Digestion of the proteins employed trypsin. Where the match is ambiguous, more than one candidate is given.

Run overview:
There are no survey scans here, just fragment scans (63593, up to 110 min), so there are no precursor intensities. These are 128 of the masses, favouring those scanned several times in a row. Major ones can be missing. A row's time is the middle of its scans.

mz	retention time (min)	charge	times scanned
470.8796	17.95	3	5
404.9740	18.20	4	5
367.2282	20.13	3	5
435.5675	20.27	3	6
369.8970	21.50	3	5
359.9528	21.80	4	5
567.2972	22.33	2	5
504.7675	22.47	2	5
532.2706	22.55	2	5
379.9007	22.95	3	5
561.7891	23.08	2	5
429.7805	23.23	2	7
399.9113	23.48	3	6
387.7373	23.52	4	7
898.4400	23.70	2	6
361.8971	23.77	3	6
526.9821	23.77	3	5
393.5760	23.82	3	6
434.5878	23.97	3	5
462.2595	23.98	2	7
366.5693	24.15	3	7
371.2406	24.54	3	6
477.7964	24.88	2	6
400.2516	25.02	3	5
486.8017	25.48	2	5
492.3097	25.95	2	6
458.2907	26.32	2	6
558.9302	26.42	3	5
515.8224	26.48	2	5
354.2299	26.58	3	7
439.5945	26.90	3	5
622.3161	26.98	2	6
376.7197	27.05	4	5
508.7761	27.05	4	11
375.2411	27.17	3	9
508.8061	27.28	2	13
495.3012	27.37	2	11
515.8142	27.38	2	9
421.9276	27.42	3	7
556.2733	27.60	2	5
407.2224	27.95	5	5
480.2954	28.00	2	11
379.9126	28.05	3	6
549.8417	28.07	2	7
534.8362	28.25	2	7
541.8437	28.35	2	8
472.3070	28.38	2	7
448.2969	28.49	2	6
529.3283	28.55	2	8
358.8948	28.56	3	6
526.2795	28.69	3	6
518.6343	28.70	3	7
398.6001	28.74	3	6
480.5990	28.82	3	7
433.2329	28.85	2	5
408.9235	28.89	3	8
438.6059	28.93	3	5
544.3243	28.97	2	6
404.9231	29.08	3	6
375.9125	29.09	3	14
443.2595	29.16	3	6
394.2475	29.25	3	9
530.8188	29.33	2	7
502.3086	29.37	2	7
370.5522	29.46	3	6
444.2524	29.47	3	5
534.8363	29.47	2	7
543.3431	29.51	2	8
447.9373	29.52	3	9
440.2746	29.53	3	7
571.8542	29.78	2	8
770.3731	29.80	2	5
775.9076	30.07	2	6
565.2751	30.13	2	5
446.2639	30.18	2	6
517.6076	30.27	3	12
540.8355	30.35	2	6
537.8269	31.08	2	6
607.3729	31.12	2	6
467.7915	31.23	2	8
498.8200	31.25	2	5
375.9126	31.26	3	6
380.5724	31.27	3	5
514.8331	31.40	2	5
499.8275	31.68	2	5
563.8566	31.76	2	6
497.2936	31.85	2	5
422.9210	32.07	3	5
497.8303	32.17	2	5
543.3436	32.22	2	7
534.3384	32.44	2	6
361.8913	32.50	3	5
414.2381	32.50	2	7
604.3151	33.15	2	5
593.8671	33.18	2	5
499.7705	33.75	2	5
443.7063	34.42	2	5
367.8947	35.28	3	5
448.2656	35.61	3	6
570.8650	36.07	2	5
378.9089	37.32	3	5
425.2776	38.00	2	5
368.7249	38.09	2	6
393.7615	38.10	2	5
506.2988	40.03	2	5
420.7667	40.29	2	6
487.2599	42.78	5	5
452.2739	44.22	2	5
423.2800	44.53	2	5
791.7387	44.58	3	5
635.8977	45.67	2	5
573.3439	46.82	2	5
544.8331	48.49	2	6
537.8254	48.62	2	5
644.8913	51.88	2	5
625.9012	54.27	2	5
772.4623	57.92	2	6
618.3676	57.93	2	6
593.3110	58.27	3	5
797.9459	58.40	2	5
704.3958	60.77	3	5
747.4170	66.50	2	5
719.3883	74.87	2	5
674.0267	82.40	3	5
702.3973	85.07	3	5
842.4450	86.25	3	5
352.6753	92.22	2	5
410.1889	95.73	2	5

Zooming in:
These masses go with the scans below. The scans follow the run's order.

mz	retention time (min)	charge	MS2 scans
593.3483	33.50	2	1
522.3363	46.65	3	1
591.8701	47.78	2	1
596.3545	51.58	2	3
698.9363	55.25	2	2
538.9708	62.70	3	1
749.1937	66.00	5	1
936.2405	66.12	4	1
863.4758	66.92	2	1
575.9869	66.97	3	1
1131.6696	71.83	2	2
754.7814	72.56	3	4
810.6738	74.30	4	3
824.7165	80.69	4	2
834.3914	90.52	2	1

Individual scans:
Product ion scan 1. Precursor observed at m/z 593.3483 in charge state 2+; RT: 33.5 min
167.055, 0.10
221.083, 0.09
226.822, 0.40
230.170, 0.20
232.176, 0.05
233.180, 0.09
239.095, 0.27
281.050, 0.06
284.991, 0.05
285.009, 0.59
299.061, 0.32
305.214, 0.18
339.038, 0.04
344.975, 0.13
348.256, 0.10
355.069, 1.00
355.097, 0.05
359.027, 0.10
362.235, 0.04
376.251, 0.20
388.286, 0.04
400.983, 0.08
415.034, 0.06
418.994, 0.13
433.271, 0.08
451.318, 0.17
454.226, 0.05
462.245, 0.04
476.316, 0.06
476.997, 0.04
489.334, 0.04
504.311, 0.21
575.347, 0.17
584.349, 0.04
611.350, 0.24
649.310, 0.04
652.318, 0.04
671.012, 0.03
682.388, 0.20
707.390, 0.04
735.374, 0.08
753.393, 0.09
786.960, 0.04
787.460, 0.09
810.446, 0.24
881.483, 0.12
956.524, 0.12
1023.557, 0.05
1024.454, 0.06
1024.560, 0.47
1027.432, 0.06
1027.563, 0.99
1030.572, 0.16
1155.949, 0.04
Likeliest peptide: unidentified

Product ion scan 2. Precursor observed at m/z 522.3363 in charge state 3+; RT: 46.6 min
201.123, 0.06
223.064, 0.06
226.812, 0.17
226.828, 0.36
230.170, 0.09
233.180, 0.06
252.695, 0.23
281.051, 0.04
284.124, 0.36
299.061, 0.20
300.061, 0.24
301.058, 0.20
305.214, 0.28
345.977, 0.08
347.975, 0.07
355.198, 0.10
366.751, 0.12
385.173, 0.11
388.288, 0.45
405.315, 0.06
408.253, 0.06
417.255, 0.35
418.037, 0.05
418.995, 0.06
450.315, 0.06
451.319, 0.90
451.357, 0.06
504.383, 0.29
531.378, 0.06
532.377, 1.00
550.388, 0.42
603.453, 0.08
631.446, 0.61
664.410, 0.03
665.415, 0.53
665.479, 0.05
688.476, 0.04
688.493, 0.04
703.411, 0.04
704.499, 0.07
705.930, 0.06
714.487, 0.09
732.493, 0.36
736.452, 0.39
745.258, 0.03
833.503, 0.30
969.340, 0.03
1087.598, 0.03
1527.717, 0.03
Likeliest peptide: K[TMTpro]VVTPADVK[TMTpro]
Probability: 95%
Ion assignments:
- y1, 451.32
- y2, 550.39
- y3, 665.42
- y4, 736.45
- y5, 833.50
- y5²⁺, 417.26
- b2, 532.38
- b3, 631.45
- b4, 732.49
- b4²⁺, 366.75
- y5-H2O²⁺, 408.25
- b4-H2O, 714.49
- a1, 405.32
- a2, 504.38
- a3, 603.45
- a4, 704.50
- internal VT, 201.12
- internal PAD, 284.12
- internal TPAD, 385.17
- whole tag, 305.21

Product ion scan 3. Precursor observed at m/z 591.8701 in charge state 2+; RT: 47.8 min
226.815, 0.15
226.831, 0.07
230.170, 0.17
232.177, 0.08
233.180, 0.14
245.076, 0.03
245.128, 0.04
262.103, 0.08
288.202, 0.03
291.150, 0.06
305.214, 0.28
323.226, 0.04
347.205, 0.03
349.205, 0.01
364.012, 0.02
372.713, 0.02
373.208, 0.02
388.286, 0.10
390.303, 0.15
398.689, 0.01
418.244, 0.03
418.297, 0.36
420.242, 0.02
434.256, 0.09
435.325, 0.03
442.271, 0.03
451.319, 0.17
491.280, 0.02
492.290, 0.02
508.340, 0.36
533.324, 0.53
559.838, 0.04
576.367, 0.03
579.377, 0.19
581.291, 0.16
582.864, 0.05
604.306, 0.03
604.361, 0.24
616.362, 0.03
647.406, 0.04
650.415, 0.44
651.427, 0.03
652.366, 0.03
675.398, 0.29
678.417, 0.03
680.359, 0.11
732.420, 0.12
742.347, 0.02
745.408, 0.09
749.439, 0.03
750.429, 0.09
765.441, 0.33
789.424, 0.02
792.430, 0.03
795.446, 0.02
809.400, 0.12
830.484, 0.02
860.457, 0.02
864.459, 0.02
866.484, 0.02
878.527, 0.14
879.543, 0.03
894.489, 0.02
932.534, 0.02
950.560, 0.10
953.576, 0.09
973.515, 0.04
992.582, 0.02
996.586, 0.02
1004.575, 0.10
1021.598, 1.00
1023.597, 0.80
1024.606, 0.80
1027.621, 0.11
Likeliest peptide: none found

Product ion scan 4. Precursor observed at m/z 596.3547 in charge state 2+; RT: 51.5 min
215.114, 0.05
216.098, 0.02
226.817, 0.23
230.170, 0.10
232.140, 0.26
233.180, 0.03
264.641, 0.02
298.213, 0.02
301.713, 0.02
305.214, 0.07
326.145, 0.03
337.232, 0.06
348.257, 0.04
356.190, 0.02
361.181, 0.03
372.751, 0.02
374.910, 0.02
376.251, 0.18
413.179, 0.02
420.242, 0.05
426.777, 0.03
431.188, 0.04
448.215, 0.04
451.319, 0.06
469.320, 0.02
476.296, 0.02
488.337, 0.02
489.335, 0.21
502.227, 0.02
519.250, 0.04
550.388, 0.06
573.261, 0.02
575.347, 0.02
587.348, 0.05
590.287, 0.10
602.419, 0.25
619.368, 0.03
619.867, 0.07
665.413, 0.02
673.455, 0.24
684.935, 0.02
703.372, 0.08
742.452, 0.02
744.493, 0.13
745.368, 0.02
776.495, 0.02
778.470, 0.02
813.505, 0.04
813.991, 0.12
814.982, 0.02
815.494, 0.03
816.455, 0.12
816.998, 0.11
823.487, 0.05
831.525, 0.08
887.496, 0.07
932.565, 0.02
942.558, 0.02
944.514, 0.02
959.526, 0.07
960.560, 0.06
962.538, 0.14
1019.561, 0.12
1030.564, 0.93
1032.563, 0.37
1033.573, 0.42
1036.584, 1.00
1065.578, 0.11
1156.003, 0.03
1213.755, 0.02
Likeliest peptide: [TMTpro]-ALIAASEGR
Probability: 99%
Ion assignments:
- y2, 232.14
- y3, 361.18
- y4, 448.22
- y5, 519.25
- y6, 590.29
- y7, 703.37
- y8, 816.46
- b1, 376.25
- b2, 489.34
- b3, 602.42
- b4, 673.46
- b5, 744.49
- b6, 831.53
- b7, 960.56
- y2-NH3, 215.11
- y4-NH3, 431.19
- y4-NH3²⁺, 216.10
- y5-NH3, 502.23
- y6-NH3, 573.26
- b7-H2O, 942.56
- a1, 348.26
- p-H2O²⁺, 587.35
- internal LIA, 298.21
- whole tag, 305.21

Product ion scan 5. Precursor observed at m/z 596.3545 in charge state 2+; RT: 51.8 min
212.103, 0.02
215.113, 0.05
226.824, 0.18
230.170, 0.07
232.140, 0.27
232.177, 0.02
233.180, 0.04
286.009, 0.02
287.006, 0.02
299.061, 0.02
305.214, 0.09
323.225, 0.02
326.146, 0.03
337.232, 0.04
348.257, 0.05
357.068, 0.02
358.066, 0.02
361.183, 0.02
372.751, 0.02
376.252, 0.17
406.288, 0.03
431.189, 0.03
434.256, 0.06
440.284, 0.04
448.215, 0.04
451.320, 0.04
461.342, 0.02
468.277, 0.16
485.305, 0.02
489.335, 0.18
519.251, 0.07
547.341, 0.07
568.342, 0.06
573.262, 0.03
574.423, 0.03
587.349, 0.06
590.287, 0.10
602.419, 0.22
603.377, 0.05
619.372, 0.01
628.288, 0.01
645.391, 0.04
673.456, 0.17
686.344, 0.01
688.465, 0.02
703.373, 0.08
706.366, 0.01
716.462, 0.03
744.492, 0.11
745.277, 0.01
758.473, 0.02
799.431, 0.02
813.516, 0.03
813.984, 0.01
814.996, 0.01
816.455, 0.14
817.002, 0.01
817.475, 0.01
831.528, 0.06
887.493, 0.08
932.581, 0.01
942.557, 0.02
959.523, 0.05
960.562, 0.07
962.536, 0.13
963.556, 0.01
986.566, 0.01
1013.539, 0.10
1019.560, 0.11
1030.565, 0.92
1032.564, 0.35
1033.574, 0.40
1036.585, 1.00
The same precursor as scan 4 and at about the same time. Shared peaks include that scan's b7, y2, y3, y4, y5, y6, y7 and y8.
Likeliest peptide: [TMTpro]-ALIAASEGR
Probability: 99%
Ion assignments:
- y2, 232.14
- y3, 361.18
- y4, 448.22
- y5, 519.25
- y6, 590.29
- y7, 703.37
- y8, 816.46
- b1, 376.25
- b2, 489.34
- b3, 602.42
- b4, 673.46
- b5, 744.49
- b6, 831.53
- b7, 960.56
- y2-NH3, 215.11
- y4-NH3, 431.19
- y6-NH3, 573.26
- y7-NH3, 686.34
- y8-NH3, 799.43
- b6-H2O, 813.52
- b7-H2O, 942.56
- a1, 348.26
- a2, 461.34
- a3, 574.42
- p-H2O²⁺, 587.35
- whole tag, 305.21

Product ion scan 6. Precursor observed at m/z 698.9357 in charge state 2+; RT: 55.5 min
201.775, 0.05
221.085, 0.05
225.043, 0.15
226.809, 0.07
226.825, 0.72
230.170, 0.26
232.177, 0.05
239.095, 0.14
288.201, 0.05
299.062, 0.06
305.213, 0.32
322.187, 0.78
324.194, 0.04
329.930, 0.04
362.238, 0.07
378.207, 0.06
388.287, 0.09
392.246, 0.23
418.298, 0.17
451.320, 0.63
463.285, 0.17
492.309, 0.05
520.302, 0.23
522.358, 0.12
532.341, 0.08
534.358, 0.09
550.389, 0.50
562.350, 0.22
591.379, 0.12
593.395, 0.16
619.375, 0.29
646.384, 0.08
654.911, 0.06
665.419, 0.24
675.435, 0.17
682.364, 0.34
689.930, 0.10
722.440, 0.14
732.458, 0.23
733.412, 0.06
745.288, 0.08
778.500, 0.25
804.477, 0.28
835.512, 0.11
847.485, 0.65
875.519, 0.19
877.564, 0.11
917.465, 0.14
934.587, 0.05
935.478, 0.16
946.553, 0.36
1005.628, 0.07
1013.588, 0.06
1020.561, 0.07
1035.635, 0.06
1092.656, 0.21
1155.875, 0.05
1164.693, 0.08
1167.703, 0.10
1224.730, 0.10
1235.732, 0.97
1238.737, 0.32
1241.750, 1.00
Likeliest peptide: [TMTpro]-GTVLEAAK[TMTpro]
Probability: 99%
Ion assignments:
- y1, 451.32
- y2, 522.36
- y3, 593.40
- y4, 722.44
- y5, 835.51
- y6, 934.59
- y7, 1035.64
- b1, 362.24
- b2, 463.29
- b3, 562.35
- b4, 675.44
- b5, 804.48
- b6, 875.52
- b7, 946.55
- a3, 534.36
- p-H2O²⁺, 689.93
- whole tag, 305.21

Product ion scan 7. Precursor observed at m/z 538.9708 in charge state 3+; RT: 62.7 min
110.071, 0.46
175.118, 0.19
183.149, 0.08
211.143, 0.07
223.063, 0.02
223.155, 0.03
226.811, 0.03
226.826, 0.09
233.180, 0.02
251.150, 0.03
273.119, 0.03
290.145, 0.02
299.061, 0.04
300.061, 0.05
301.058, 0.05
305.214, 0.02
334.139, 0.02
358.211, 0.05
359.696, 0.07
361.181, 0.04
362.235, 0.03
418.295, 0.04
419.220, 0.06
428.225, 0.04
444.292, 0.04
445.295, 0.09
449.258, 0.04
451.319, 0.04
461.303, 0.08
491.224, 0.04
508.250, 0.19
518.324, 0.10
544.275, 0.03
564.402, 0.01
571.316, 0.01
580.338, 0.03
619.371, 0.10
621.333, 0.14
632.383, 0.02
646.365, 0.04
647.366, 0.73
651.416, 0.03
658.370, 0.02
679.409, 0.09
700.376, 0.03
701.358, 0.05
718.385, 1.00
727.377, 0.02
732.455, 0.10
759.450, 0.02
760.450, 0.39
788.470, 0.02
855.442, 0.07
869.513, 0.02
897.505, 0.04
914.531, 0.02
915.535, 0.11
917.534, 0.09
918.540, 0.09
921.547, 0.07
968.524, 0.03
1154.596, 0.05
Likeliest peptide: [TMTpro]-GVGQ[Deamidated]IHPIFADR
Probability: 99%
Ion assignments:
- y1, 175.12
- y2, 290.15
- y3, 361.18
- y4, 508.25
- y5, 621.33
- y6, 718.39
- y6²⁺, 359.70
- y7, 855.44
- y7²⁺, 428.23
- y8, 968.52
- y10, 1154.60
- b1, 362.24
- b2, 461.30
- b3, 518.32
- b4, 647.37
- b5, 760.45
- b6, 897.51
- b6²⁺, 449.26
- y2-NH3, 273.12
- y4-NH3, 491.22
- y6-H2O, 700.38
- y6-NH3, 701.36
- y7-H2O²⁺, 419.22
- a4, 619.37
- a5, 732.46
- a6, 869.51
- internal PI-CO, 183.15
- internal PI, 211.14
- internal IH-CO, 223.16
- internal IH, 251.15
- internal FAD, 334.14
- internal PIF, 358.21
- internal PIFAD, 544.28
- imm. H, 110.07
- whole tag, 305.21

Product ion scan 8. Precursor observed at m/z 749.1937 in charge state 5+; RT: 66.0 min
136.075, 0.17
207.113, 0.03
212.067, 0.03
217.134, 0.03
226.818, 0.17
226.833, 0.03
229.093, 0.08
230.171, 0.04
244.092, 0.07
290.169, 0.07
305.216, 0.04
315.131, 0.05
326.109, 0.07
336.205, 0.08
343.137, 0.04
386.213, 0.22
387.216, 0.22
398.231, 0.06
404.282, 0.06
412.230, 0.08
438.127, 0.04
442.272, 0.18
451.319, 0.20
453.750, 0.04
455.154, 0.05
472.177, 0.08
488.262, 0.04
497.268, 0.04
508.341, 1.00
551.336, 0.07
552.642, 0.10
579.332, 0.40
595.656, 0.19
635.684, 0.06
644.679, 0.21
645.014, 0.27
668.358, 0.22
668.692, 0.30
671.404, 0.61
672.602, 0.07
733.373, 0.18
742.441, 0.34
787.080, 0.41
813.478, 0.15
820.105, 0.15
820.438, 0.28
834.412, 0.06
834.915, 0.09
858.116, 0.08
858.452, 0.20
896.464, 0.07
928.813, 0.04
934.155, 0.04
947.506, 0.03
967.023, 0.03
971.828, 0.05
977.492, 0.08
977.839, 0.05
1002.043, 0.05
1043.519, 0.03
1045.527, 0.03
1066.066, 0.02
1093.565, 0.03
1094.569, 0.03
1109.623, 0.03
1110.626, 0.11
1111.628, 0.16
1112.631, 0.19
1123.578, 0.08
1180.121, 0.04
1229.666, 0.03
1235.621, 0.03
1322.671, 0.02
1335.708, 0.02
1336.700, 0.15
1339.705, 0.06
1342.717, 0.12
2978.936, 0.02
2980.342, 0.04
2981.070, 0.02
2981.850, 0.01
Likeliest peptide: [TMTpro]-HHPFTSPK[TMTpro]DEFAQDLVNNNEAAYGK[TMTpro]
Probability: 99%
Ion assignments:
- y1, 451.32
- y2, 508.34
- y3, 671.40
- y3²⁺, 336.21
- y4, 742.44
- y5, 813.48
- b1, 442.27
- b2, 579.33
- b2²⁺, 290.17
- b4²⁺, 412.23
- b9³⁺, 552.64
- b10³⁺, 595.66
- b11³⁺, 644.68
- b12²⁺, 1002.04
- b12³⁺, 668.36
- b13²⁺, 1066.07
- b14²⁺, 1123.58
- b15²⁺, 1180.12
- b15³⁺, 787.08
- b16³⁺, 820.11
- b17³⁺, 858.12
- b19³⁺, 934.16
- b5-H2O²⁺, 453.75
- b6-H2O²⁺, 497.27
- a2, 551.34
- internal NN, 229.09
- internal QD, 244.09
- internal AQD, 315.13
- internal NNN, 343.14
- internal NNNE, 472.18
- imm. Y, 136.08
- whole tag, 305.22
- b11³⁺ iso1, 645.01
- b12³⁺ iso1, 668.69
- b16³⁺ iso1, 820.44
- b17³⁺ iso1, 858.45

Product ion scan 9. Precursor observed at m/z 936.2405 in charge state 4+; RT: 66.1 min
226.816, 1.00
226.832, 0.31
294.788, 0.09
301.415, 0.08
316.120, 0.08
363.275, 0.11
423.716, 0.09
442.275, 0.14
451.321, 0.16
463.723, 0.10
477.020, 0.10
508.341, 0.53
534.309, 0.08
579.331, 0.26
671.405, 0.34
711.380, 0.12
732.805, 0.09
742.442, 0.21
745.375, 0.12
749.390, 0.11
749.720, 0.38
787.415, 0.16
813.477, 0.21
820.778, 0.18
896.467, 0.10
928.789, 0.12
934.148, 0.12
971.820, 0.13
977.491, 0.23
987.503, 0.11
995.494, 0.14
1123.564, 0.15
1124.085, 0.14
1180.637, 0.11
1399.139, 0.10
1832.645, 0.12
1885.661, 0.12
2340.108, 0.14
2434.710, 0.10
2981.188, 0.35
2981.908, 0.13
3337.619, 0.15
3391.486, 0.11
Same neutral mass as scan 8, in a different charge state and at about the same time. The peaks in common include scan 8's b1, b2, b19³⁺, y1, y2, y3, y4 and y5.
Likeliest peptide: [TMTpro]-HHPFTSPK[TMTpro]DEFAQDLVNNNEAAYGK[TMTpro]
Probability: 90%
Ion assignments:
- y1, 451.32
- y2, 508.34
- y3, 671.41
- y4, 742.44
- y5, 813.48
- b1, 442.28
- b2, 579.33
- b14³⁺, 749.39
- b19³⁺, 934.15

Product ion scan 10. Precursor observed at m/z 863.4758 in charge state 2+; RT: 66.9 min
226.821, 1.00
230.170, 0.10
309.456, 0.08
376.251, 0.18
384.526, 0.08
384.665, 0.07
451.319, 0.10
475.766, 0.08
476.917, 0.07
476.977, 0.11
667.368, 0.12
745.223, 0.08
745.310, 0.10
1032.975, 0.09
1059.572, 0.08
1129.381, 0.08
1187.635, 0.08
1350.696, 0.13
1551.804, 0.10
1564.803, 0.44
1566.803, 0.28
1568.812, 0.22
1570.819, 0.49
Likeliest peptide: [TMTpro]-AYQVTTNILNER
Probability: 90%
Ion assignments:
- y9, 1059.57
- y10, 1187.64
- y11, 1350.70
- b1, 376.25
- b3, 667.37
- b11, 1551.80

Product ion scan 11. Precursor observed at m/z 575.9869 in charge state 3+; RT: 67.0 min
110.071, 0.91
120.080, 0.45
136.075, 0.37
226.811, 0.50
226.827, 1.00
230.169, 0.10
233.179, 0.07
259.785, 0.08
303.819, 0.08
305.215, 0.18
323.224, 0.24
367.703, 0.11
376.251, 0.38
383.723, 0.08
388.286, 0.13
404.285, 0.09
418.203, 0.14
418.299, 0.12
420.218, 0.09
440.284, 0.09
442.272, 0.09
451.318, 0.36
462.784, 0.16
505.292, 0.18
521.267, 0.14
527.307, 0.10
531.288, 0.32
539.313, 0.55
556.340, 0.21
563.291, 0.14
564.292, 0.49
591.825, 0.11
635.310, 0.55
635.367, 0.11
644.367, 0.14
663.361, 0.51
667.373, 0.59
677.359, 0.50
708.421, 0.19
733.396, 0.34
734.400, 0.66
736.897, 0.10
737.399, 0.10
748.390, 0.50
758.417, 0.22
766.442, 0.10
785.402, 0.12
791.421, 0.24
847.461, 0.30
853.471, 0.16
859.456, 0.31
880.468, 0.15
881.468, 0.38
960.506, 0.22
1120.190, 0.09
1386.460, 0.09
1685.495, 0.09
Likeliest peptide: [TMTpro]-AYQVTTNILNER
Probability: 99%
Ion assignments:
- y3, 418.20
- y4, 531.29
- y5, 644.37
- y6, 758.42
- y7, 859.46
- y8, 960.51
- b1, 376.25
- b2, 539.31
- b3, 667.37
- b4, 766.44
- imm. Y, 136.08
- whole tag, 305.22
Likely also present: [TMTpro]-SGDVAFVINTTSGR (3+, m/z 576.65): y4 420.22, y5 521.27, b3 564.29, y6 635.31, b4 663.36, b5 734.40, y7 748.39, y8 847.46, b6 881.47

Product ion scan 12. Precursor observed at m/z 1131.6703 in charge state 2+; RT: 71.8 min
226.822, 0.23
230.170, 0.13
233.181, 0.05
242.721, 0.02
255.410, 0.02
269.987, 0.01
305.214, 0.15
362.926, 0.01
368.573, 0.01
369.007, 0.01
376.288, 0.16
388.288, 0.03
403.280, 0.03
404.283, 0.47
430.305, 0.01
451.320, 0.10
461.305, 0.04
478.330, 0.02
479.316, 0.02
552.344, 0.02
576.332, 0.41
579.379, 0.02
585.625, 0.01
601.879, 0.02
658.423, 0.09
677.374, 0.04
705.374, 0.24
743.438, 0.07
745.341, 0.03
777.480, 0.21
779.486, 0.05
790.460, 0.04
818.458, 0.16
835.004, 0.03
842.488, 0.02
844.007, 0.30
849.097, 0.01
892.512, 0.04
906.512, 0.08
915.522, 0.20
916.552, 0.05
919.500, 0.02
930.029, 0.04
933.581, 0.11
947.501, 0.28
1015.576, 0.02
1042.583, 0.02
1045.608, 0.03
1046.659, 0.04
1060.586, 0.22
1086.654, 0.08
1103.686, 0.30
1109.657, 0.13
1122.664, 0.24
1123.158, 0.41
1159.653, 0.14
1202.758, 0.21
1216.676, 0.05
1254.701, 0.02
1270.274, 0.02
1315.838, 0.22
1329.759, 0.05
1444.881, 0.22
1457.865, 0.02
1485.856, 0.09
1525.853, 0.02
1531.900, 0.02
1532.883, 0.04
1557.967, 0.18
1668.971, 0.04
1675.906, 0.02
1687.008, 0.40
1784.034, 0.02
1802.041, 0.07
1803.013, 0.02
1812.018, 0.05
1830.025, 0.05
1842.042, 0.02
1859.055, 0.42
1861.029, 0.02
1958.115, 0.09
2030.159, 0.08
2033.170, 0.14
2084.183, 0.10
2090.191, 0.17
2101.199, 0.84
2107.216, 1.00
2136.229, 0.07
Likeliest peptide: [TMTpro]-VGDEIEIVGIRPTQK[TMTpro]
Probability: 99%
Ion assignments:
- y1, 451.32
- y2, 579.38
- y4, 777.48
- y5, 933.58
- y6, 1046.66
- y7, 1103.69
- y7²⁺, 552.34
- y8, 1202.76
- y8²⁺, 601.88
- y9, 1315.84
- y9²⁺, 658.42
- y10, 1444.88
- y11, 1557.97
- y11²⁺, 779.49
- y12, 1687.01
- y12²⁺, 844.01
- y13, 1802.04
- y14, 1859.06
- y14²⁺, 930.03
- b1, 404.28
- b2, 461.31
- b3, 576.33
- b4, 705.37
- b5, 818.46
- b6, 947.50
- b7, 1060.59
- b8, 1159.65
- b9, 1216.68
- b10, 1329.76
- b11, 1485.86
- b11²⁺, 743.44
- b13²⁺, 842.49
- b14, 1812.02
- b14²⁺, 906.51
- y5-NH3, 916.55
- y7-NH3, 1086.65
- y12-H2O²⁺, 835.00
- y13-H2O, 1784.03
- y13-H2O²⁺, 892.51
- y14-NH3, 1842.04
- b7-H2O, 1042.58
- a1, 376.29
- a5, 790.46
- a6, 919.50
- a11, 1457.87
- p-H2O²⁺, 1122.66
- p-NH3²⁺, 1123.16
- whole tag, 305.21

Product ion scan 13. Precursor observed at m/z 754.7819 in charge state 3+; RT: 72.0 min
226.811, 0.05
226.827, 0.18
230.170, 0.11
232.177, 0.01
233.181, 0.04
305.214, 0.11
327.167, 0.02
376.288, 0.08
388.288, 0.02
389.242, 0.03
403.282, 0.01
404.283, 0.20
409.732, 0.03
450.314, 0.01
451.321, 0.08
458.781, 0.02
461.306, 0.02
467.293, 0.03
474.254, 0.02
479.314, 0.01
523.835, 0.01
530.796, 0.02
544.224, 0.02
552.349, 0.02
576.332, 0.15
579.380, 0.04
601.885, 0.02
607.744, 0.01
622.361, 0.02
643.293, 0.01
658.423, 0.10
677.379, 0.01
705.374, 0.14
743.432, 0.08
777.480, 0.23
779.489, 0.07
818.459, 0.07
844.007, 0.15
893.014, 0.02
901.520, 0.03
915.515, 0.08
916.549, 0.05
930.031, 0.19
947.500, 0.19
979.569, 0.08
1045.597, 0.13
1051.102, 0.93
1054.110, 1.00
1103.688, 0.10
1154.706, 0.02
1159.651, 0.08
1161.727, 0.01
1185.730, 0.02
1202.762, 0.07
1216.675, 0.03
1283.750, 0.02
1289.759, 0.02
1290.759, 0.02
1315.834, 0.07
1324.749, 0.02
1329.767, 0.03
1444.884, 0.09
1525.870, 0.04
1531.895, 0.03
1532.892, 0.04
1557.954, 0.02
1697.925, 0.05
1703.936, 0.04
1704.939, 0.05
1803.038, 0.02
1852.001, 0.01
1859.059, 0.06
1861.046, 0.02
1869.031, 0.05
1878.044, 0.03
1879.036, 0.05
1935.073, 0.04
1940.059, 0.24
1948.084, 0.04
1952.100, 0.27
The same neutral mass as scan 12, at another charge and at about the same time. The peaks in common include scan 12's y9, y9²⁺, y10, y11, y11²⁺, y12²⁺, y14 and y14²⁺.
Likeliest peptide: [TMTpro]-VGDEIEIVGIRPTQK[TMTpro]
Probability: 99%
Ion assignments:
- y1, 451.32
- y2, 579.38
- y4, 777.48
- y4²⁺, 389.24
- y5²⁺, 467.29
- y6²⁺, 523.84
- y7, 1103.69
- y7²⁺, 552.35
- y8, 1202.76
- y8²⁺, 601.89
- y9, 1315.83
- y9²⁺, 658.42
- y10, 1444.88
- y11, 1557.95
- y11²⁺, 779.49
- y12²⁺, 844.01
- y13²⁺, 901.52
- y14, 1859.06
- y14²⁺, 930.03
- b1, 404.28
- b2, 461.31
- b3, 576.33
- b4, 705.37
- b5, 818.46
- b6, 947.50
- b8, 1159.65
- b9, 1216.68
- b10, 1329.77
- b11²⁺, 743.43
- y5-NH3, 916.55
- y5-NH3²⁺, 458.78
- y8-NH3, 1185.73
- y13-NH3²⁺, 893.01
- a1, 376.29
- a4, 677.38
- internal PTQ, 327.17
- whole tag, 305.21

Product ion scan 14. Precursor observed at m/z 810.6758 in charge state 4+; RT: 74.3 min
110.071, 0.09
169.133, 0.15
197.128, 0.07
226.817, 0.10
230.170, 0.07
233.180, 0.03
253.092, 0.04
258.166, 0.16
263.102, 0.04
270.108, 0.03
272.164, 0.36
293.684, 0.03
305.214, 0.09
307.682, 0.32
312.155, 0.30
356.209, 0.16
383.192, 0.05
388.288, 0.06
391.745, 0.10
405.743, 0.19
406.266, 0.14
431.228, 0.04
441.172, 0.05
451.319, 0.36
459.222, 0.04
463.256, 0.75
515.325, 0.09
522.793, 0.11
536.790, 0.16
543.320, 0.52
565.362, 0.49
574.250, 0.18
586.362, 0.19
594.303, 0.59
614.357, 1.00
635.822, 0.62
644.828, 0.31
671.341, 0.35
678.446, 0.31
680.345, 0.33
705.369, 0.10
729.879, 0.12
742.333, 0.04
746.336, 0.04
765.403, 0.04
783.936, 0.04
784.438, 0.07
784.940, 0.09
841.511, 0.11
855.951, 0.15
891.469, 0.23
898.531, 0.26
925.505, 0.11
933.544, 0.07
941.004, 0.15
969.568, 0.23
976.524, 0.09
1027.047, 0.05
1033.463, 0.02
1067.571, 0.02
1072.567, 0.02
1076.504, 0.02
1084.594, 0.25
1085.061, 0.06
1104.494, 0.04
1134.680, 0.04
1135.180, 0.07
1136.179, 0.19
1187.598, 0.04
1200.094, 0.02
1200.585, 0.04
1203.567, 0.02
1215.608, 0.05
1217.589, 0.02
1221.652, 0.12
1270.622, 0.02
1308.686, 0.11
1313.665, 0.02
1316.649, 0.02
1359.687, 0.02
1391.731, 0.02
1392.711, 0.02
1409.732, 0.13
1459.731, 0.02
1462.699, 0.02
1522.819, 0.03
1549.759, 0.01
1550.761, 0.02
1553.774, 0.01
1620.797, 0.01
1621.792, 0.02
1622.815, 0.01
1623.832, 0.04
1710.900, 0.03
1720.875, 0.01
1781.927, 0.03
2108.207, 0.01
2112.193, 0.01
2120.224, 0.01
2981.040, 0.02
Likeliest peptide: [TMTpro]-THAPVDFDTAVASTITSHDAGYINK[TMTpro]
Probability: 99%
Ion assignments:
- y1, 451.32
- y2, 565.36
- y3, 678.45
- y4, 841.51
- y5, 898.53
- y6, 969.57
- y7, 1084.59
- y8, 1221.65
- y9, 1308.69
- y10, 1409.73
- y10²⁺, 705.37
- y11, 1522.82
- y13, 1710.90
- y13²⁺, 855.95
- y14, 1781.93
- y14²⁺, 891.47
- y15²⁺, 941.00
- y16²⁺, 976.52
- y17²⁺, 1027.05
- y20²⁺, 1215.61
- y22²⁺, 1313.67
- b1, 406.27
- b2, 543.32
- b2²⁺, 272.16
- b3, 614.36
- b3²⁺, 307.68
- b4²⁺, 356.21
- b5²⁺, 405.74
- b6, 925.51
- b6²⁺, 463.26
- b7, 1072.57
- b7²⁺, 536.79
- b8, 1187.60
- b8²⁺, 594.30
- b9²⁺, 644.83
- b10, 1359.69
- b10²⁺, 680.35
- b11²⁺, 729.88
- b12²⁺, 765.40
- b21²⁺, 1200.09
- y7-NH3, 1067.57
- y10-H2O, 1391.73
- y10-NH3, 1392.71
- b9-H2O²⁺, 635.82
- b10-H2O²⁺, 671.34
- a2, 515.33
- a3, 586.36
- internal PV-CO, 169.13
- internal PV, 197.13
- internal HD, 253.09
- internal DF, 263.10
- internal PVD, 312.16
- internal APVD, 383.19
- internal TSHD, 441.17
- internal PVDF, 459.22
- internal PVDFD, 574.25
- imm. H, 110.07
- whole tag, 305.21
- b21²⁺ iso1, 1200.59

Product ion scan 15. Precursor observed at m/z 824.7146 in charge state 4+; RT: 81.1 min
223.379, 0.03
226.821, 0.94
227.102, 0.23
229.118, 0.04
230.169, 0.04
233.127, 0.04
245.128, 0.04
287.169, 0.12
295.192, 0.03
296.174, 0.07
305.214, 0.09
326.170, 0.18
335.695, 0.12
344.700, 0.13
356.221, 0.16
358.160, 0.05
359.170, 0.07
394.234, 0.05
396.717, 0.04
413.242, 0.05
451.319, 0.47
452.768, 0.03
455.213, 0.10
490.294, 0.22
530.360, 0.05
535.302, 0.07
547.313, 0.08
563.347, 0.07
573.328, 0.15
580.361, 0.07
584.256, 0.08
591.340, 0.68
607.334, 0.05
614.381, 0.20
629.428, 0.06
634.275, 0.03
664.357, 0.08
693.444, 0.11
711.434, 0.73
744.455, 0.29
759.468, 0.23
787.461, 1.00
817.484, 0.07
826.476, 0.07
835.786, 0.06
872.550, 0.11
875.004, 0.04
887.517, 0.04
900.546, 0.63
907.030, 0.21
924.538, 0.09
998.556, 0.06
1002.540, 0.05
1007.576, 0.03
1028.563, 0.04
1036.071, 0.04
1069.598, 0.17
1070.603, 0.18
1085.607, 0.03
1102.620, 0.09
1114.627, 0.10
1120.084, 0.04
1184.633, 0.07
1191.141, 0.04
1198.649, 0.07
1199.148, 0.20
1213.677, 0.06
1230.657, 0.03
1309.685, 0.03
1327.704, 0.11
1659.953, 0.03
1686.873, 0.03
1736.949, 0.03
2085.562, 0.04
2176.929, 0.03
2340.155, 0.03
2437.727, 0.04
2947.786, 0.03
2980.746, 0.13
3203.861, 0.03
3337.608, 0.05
Likeliest peptide: [TMTpro]-GQTPVIPEVEEPK[TMTpro]VDPFNPYK[TMTpro]
Probability: 99%
Ion assignments:
- y1, 451.32
- y2, 614.38
- y3, 711.43
- y3²⁺, 356.22
- y4²⁺, 413.24
- y6, 1069.60
- y6²⁺, 535.30
- y7, 1184.63
- y10²⁺, 907.03
- y12²⁺, 1036.07
- y13²⁺, 1085.61
- y15²⁺, 1198.65
- b2, 490.29
- b3, 591.34
- b5, 787.46
- b6, 900.55
- b3-H2O, 573.33
- b13-NH3²⁺, 998.56
- a3, 563.35
- a5, 759.47
- a6, 872.55
- internal PE, 227.10
- internal EV, 229.12
- internal PF, 245.13
- internal PEV, 326.17
- internal EVE, 358.16
- internal PFN, 359.17
- internal PEVE, 455.21
- internal PK[TMTpro], 530.36
- internal PEVEE, 584.26
- internal PK[TMTpro]V, 629.43
- internal PK[TMTpro]VD, 744.46
- whole tag, 305.21
- y6 iso1, 1070.60

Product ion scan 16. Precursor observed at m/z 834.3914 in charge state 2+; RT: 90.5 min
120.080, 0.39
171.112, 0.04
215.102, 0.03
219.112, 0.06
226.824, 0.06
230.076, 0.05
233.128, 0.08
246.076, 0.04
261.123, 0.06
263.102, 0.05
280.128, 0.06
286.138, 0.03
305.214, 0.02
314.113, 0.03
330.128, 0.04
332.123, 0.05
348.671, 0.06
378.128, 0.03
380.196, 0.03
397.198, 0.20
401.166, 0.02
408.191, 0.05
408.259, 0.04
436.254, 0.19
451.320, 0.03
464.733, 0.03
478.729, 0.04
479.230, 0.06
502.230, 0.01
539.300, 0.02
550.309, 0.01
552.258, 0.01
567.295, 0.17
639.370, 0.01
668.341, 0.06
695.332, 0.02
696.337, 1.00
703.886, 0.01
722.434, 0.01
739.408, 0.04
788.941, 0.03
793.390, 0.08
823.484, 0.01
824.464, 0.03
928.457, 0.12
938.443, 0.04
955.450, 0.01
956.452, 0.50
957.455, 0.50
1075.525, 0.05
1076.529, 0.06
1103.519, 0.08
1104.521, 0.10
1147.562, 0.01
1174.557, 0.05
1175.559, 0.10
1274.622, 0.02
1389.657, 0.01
Likeliest peptide: [TMTpro]-MMEPYFAVDNF
Probability: 99%
Ion assignments:
- y2, 280.13
- b1, 436.25
- b2, 567.30
- b3, 696.34
- b4, 793.39
- b5, 956.45
- b6, 1103.52
- b7, 1174.56
- y2-NH3, 263.10
- y3-NH3, 378.13
- b5-H2O, 938.44
- a1, 408.26
- a2, 539.30
- a3, 668.34
- a5, 928.46
- a6, 1075.53
- internal AV, 171.11
- internal VD, 215.10
- internal FA, 219.11
- internal DN, 230.08
- internal PY-CO, 233.13
- internal PY, 261.12
- internal AVD, 286.14
- internal PYF, 408.19
- internal PYFA, 479.23
- imm. F, 120.08
- whole tag, 305.21
- b5 iso1, 957.46
- a6 iso1, 1076.53
- b6 iso1, 1104.52

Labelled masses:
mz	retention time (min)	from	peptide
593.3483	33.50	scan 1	not assigned
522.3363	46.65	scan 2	K[TMTpro]VVTPADVK[TMTpro]
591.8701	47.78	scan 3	not assigned
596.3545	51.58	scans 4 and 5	[TMTpro]-ALIAASEGR
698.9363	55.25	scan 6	[TMTpro]-GTVLEAAK[TMTpro]
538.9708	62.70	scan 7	[TMTpro]-GVGQ[Deamidated]IHPIFADR
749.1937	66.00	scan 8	[TMTpro]-HHPFTSPK[TMTpro]DEFAQDLVNNNEAAYGK[TMTpro]
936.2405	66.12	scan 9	[TMTpro]-HHPFTSPK[TMTpro]DEFAQDLVNNNEAAYGK[TMTpro]
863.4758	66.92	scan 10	[TMTpro]-AYQVTTNILNER
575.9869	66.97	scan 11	[TMTpro]-AYQVTTNILNER
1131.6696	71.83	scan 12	[TMTpro]-VGDEIEIVGIRPTQK[TMTpro]
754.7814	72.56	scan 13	[TMTpro]-VGDEIEIVGIRPTQK[TMTpro]
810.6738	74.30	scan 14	[TMTpro]-THAPVDFDTAVASTITSHDAGYINK[TMTpro]
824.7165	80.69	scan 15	[TMTpro]-GQTPVIPEVEEPK[TMTpro]VDPFNPYK[TMTpro]
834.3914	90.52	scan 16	[TMTpro]-MMEPYFAVDNF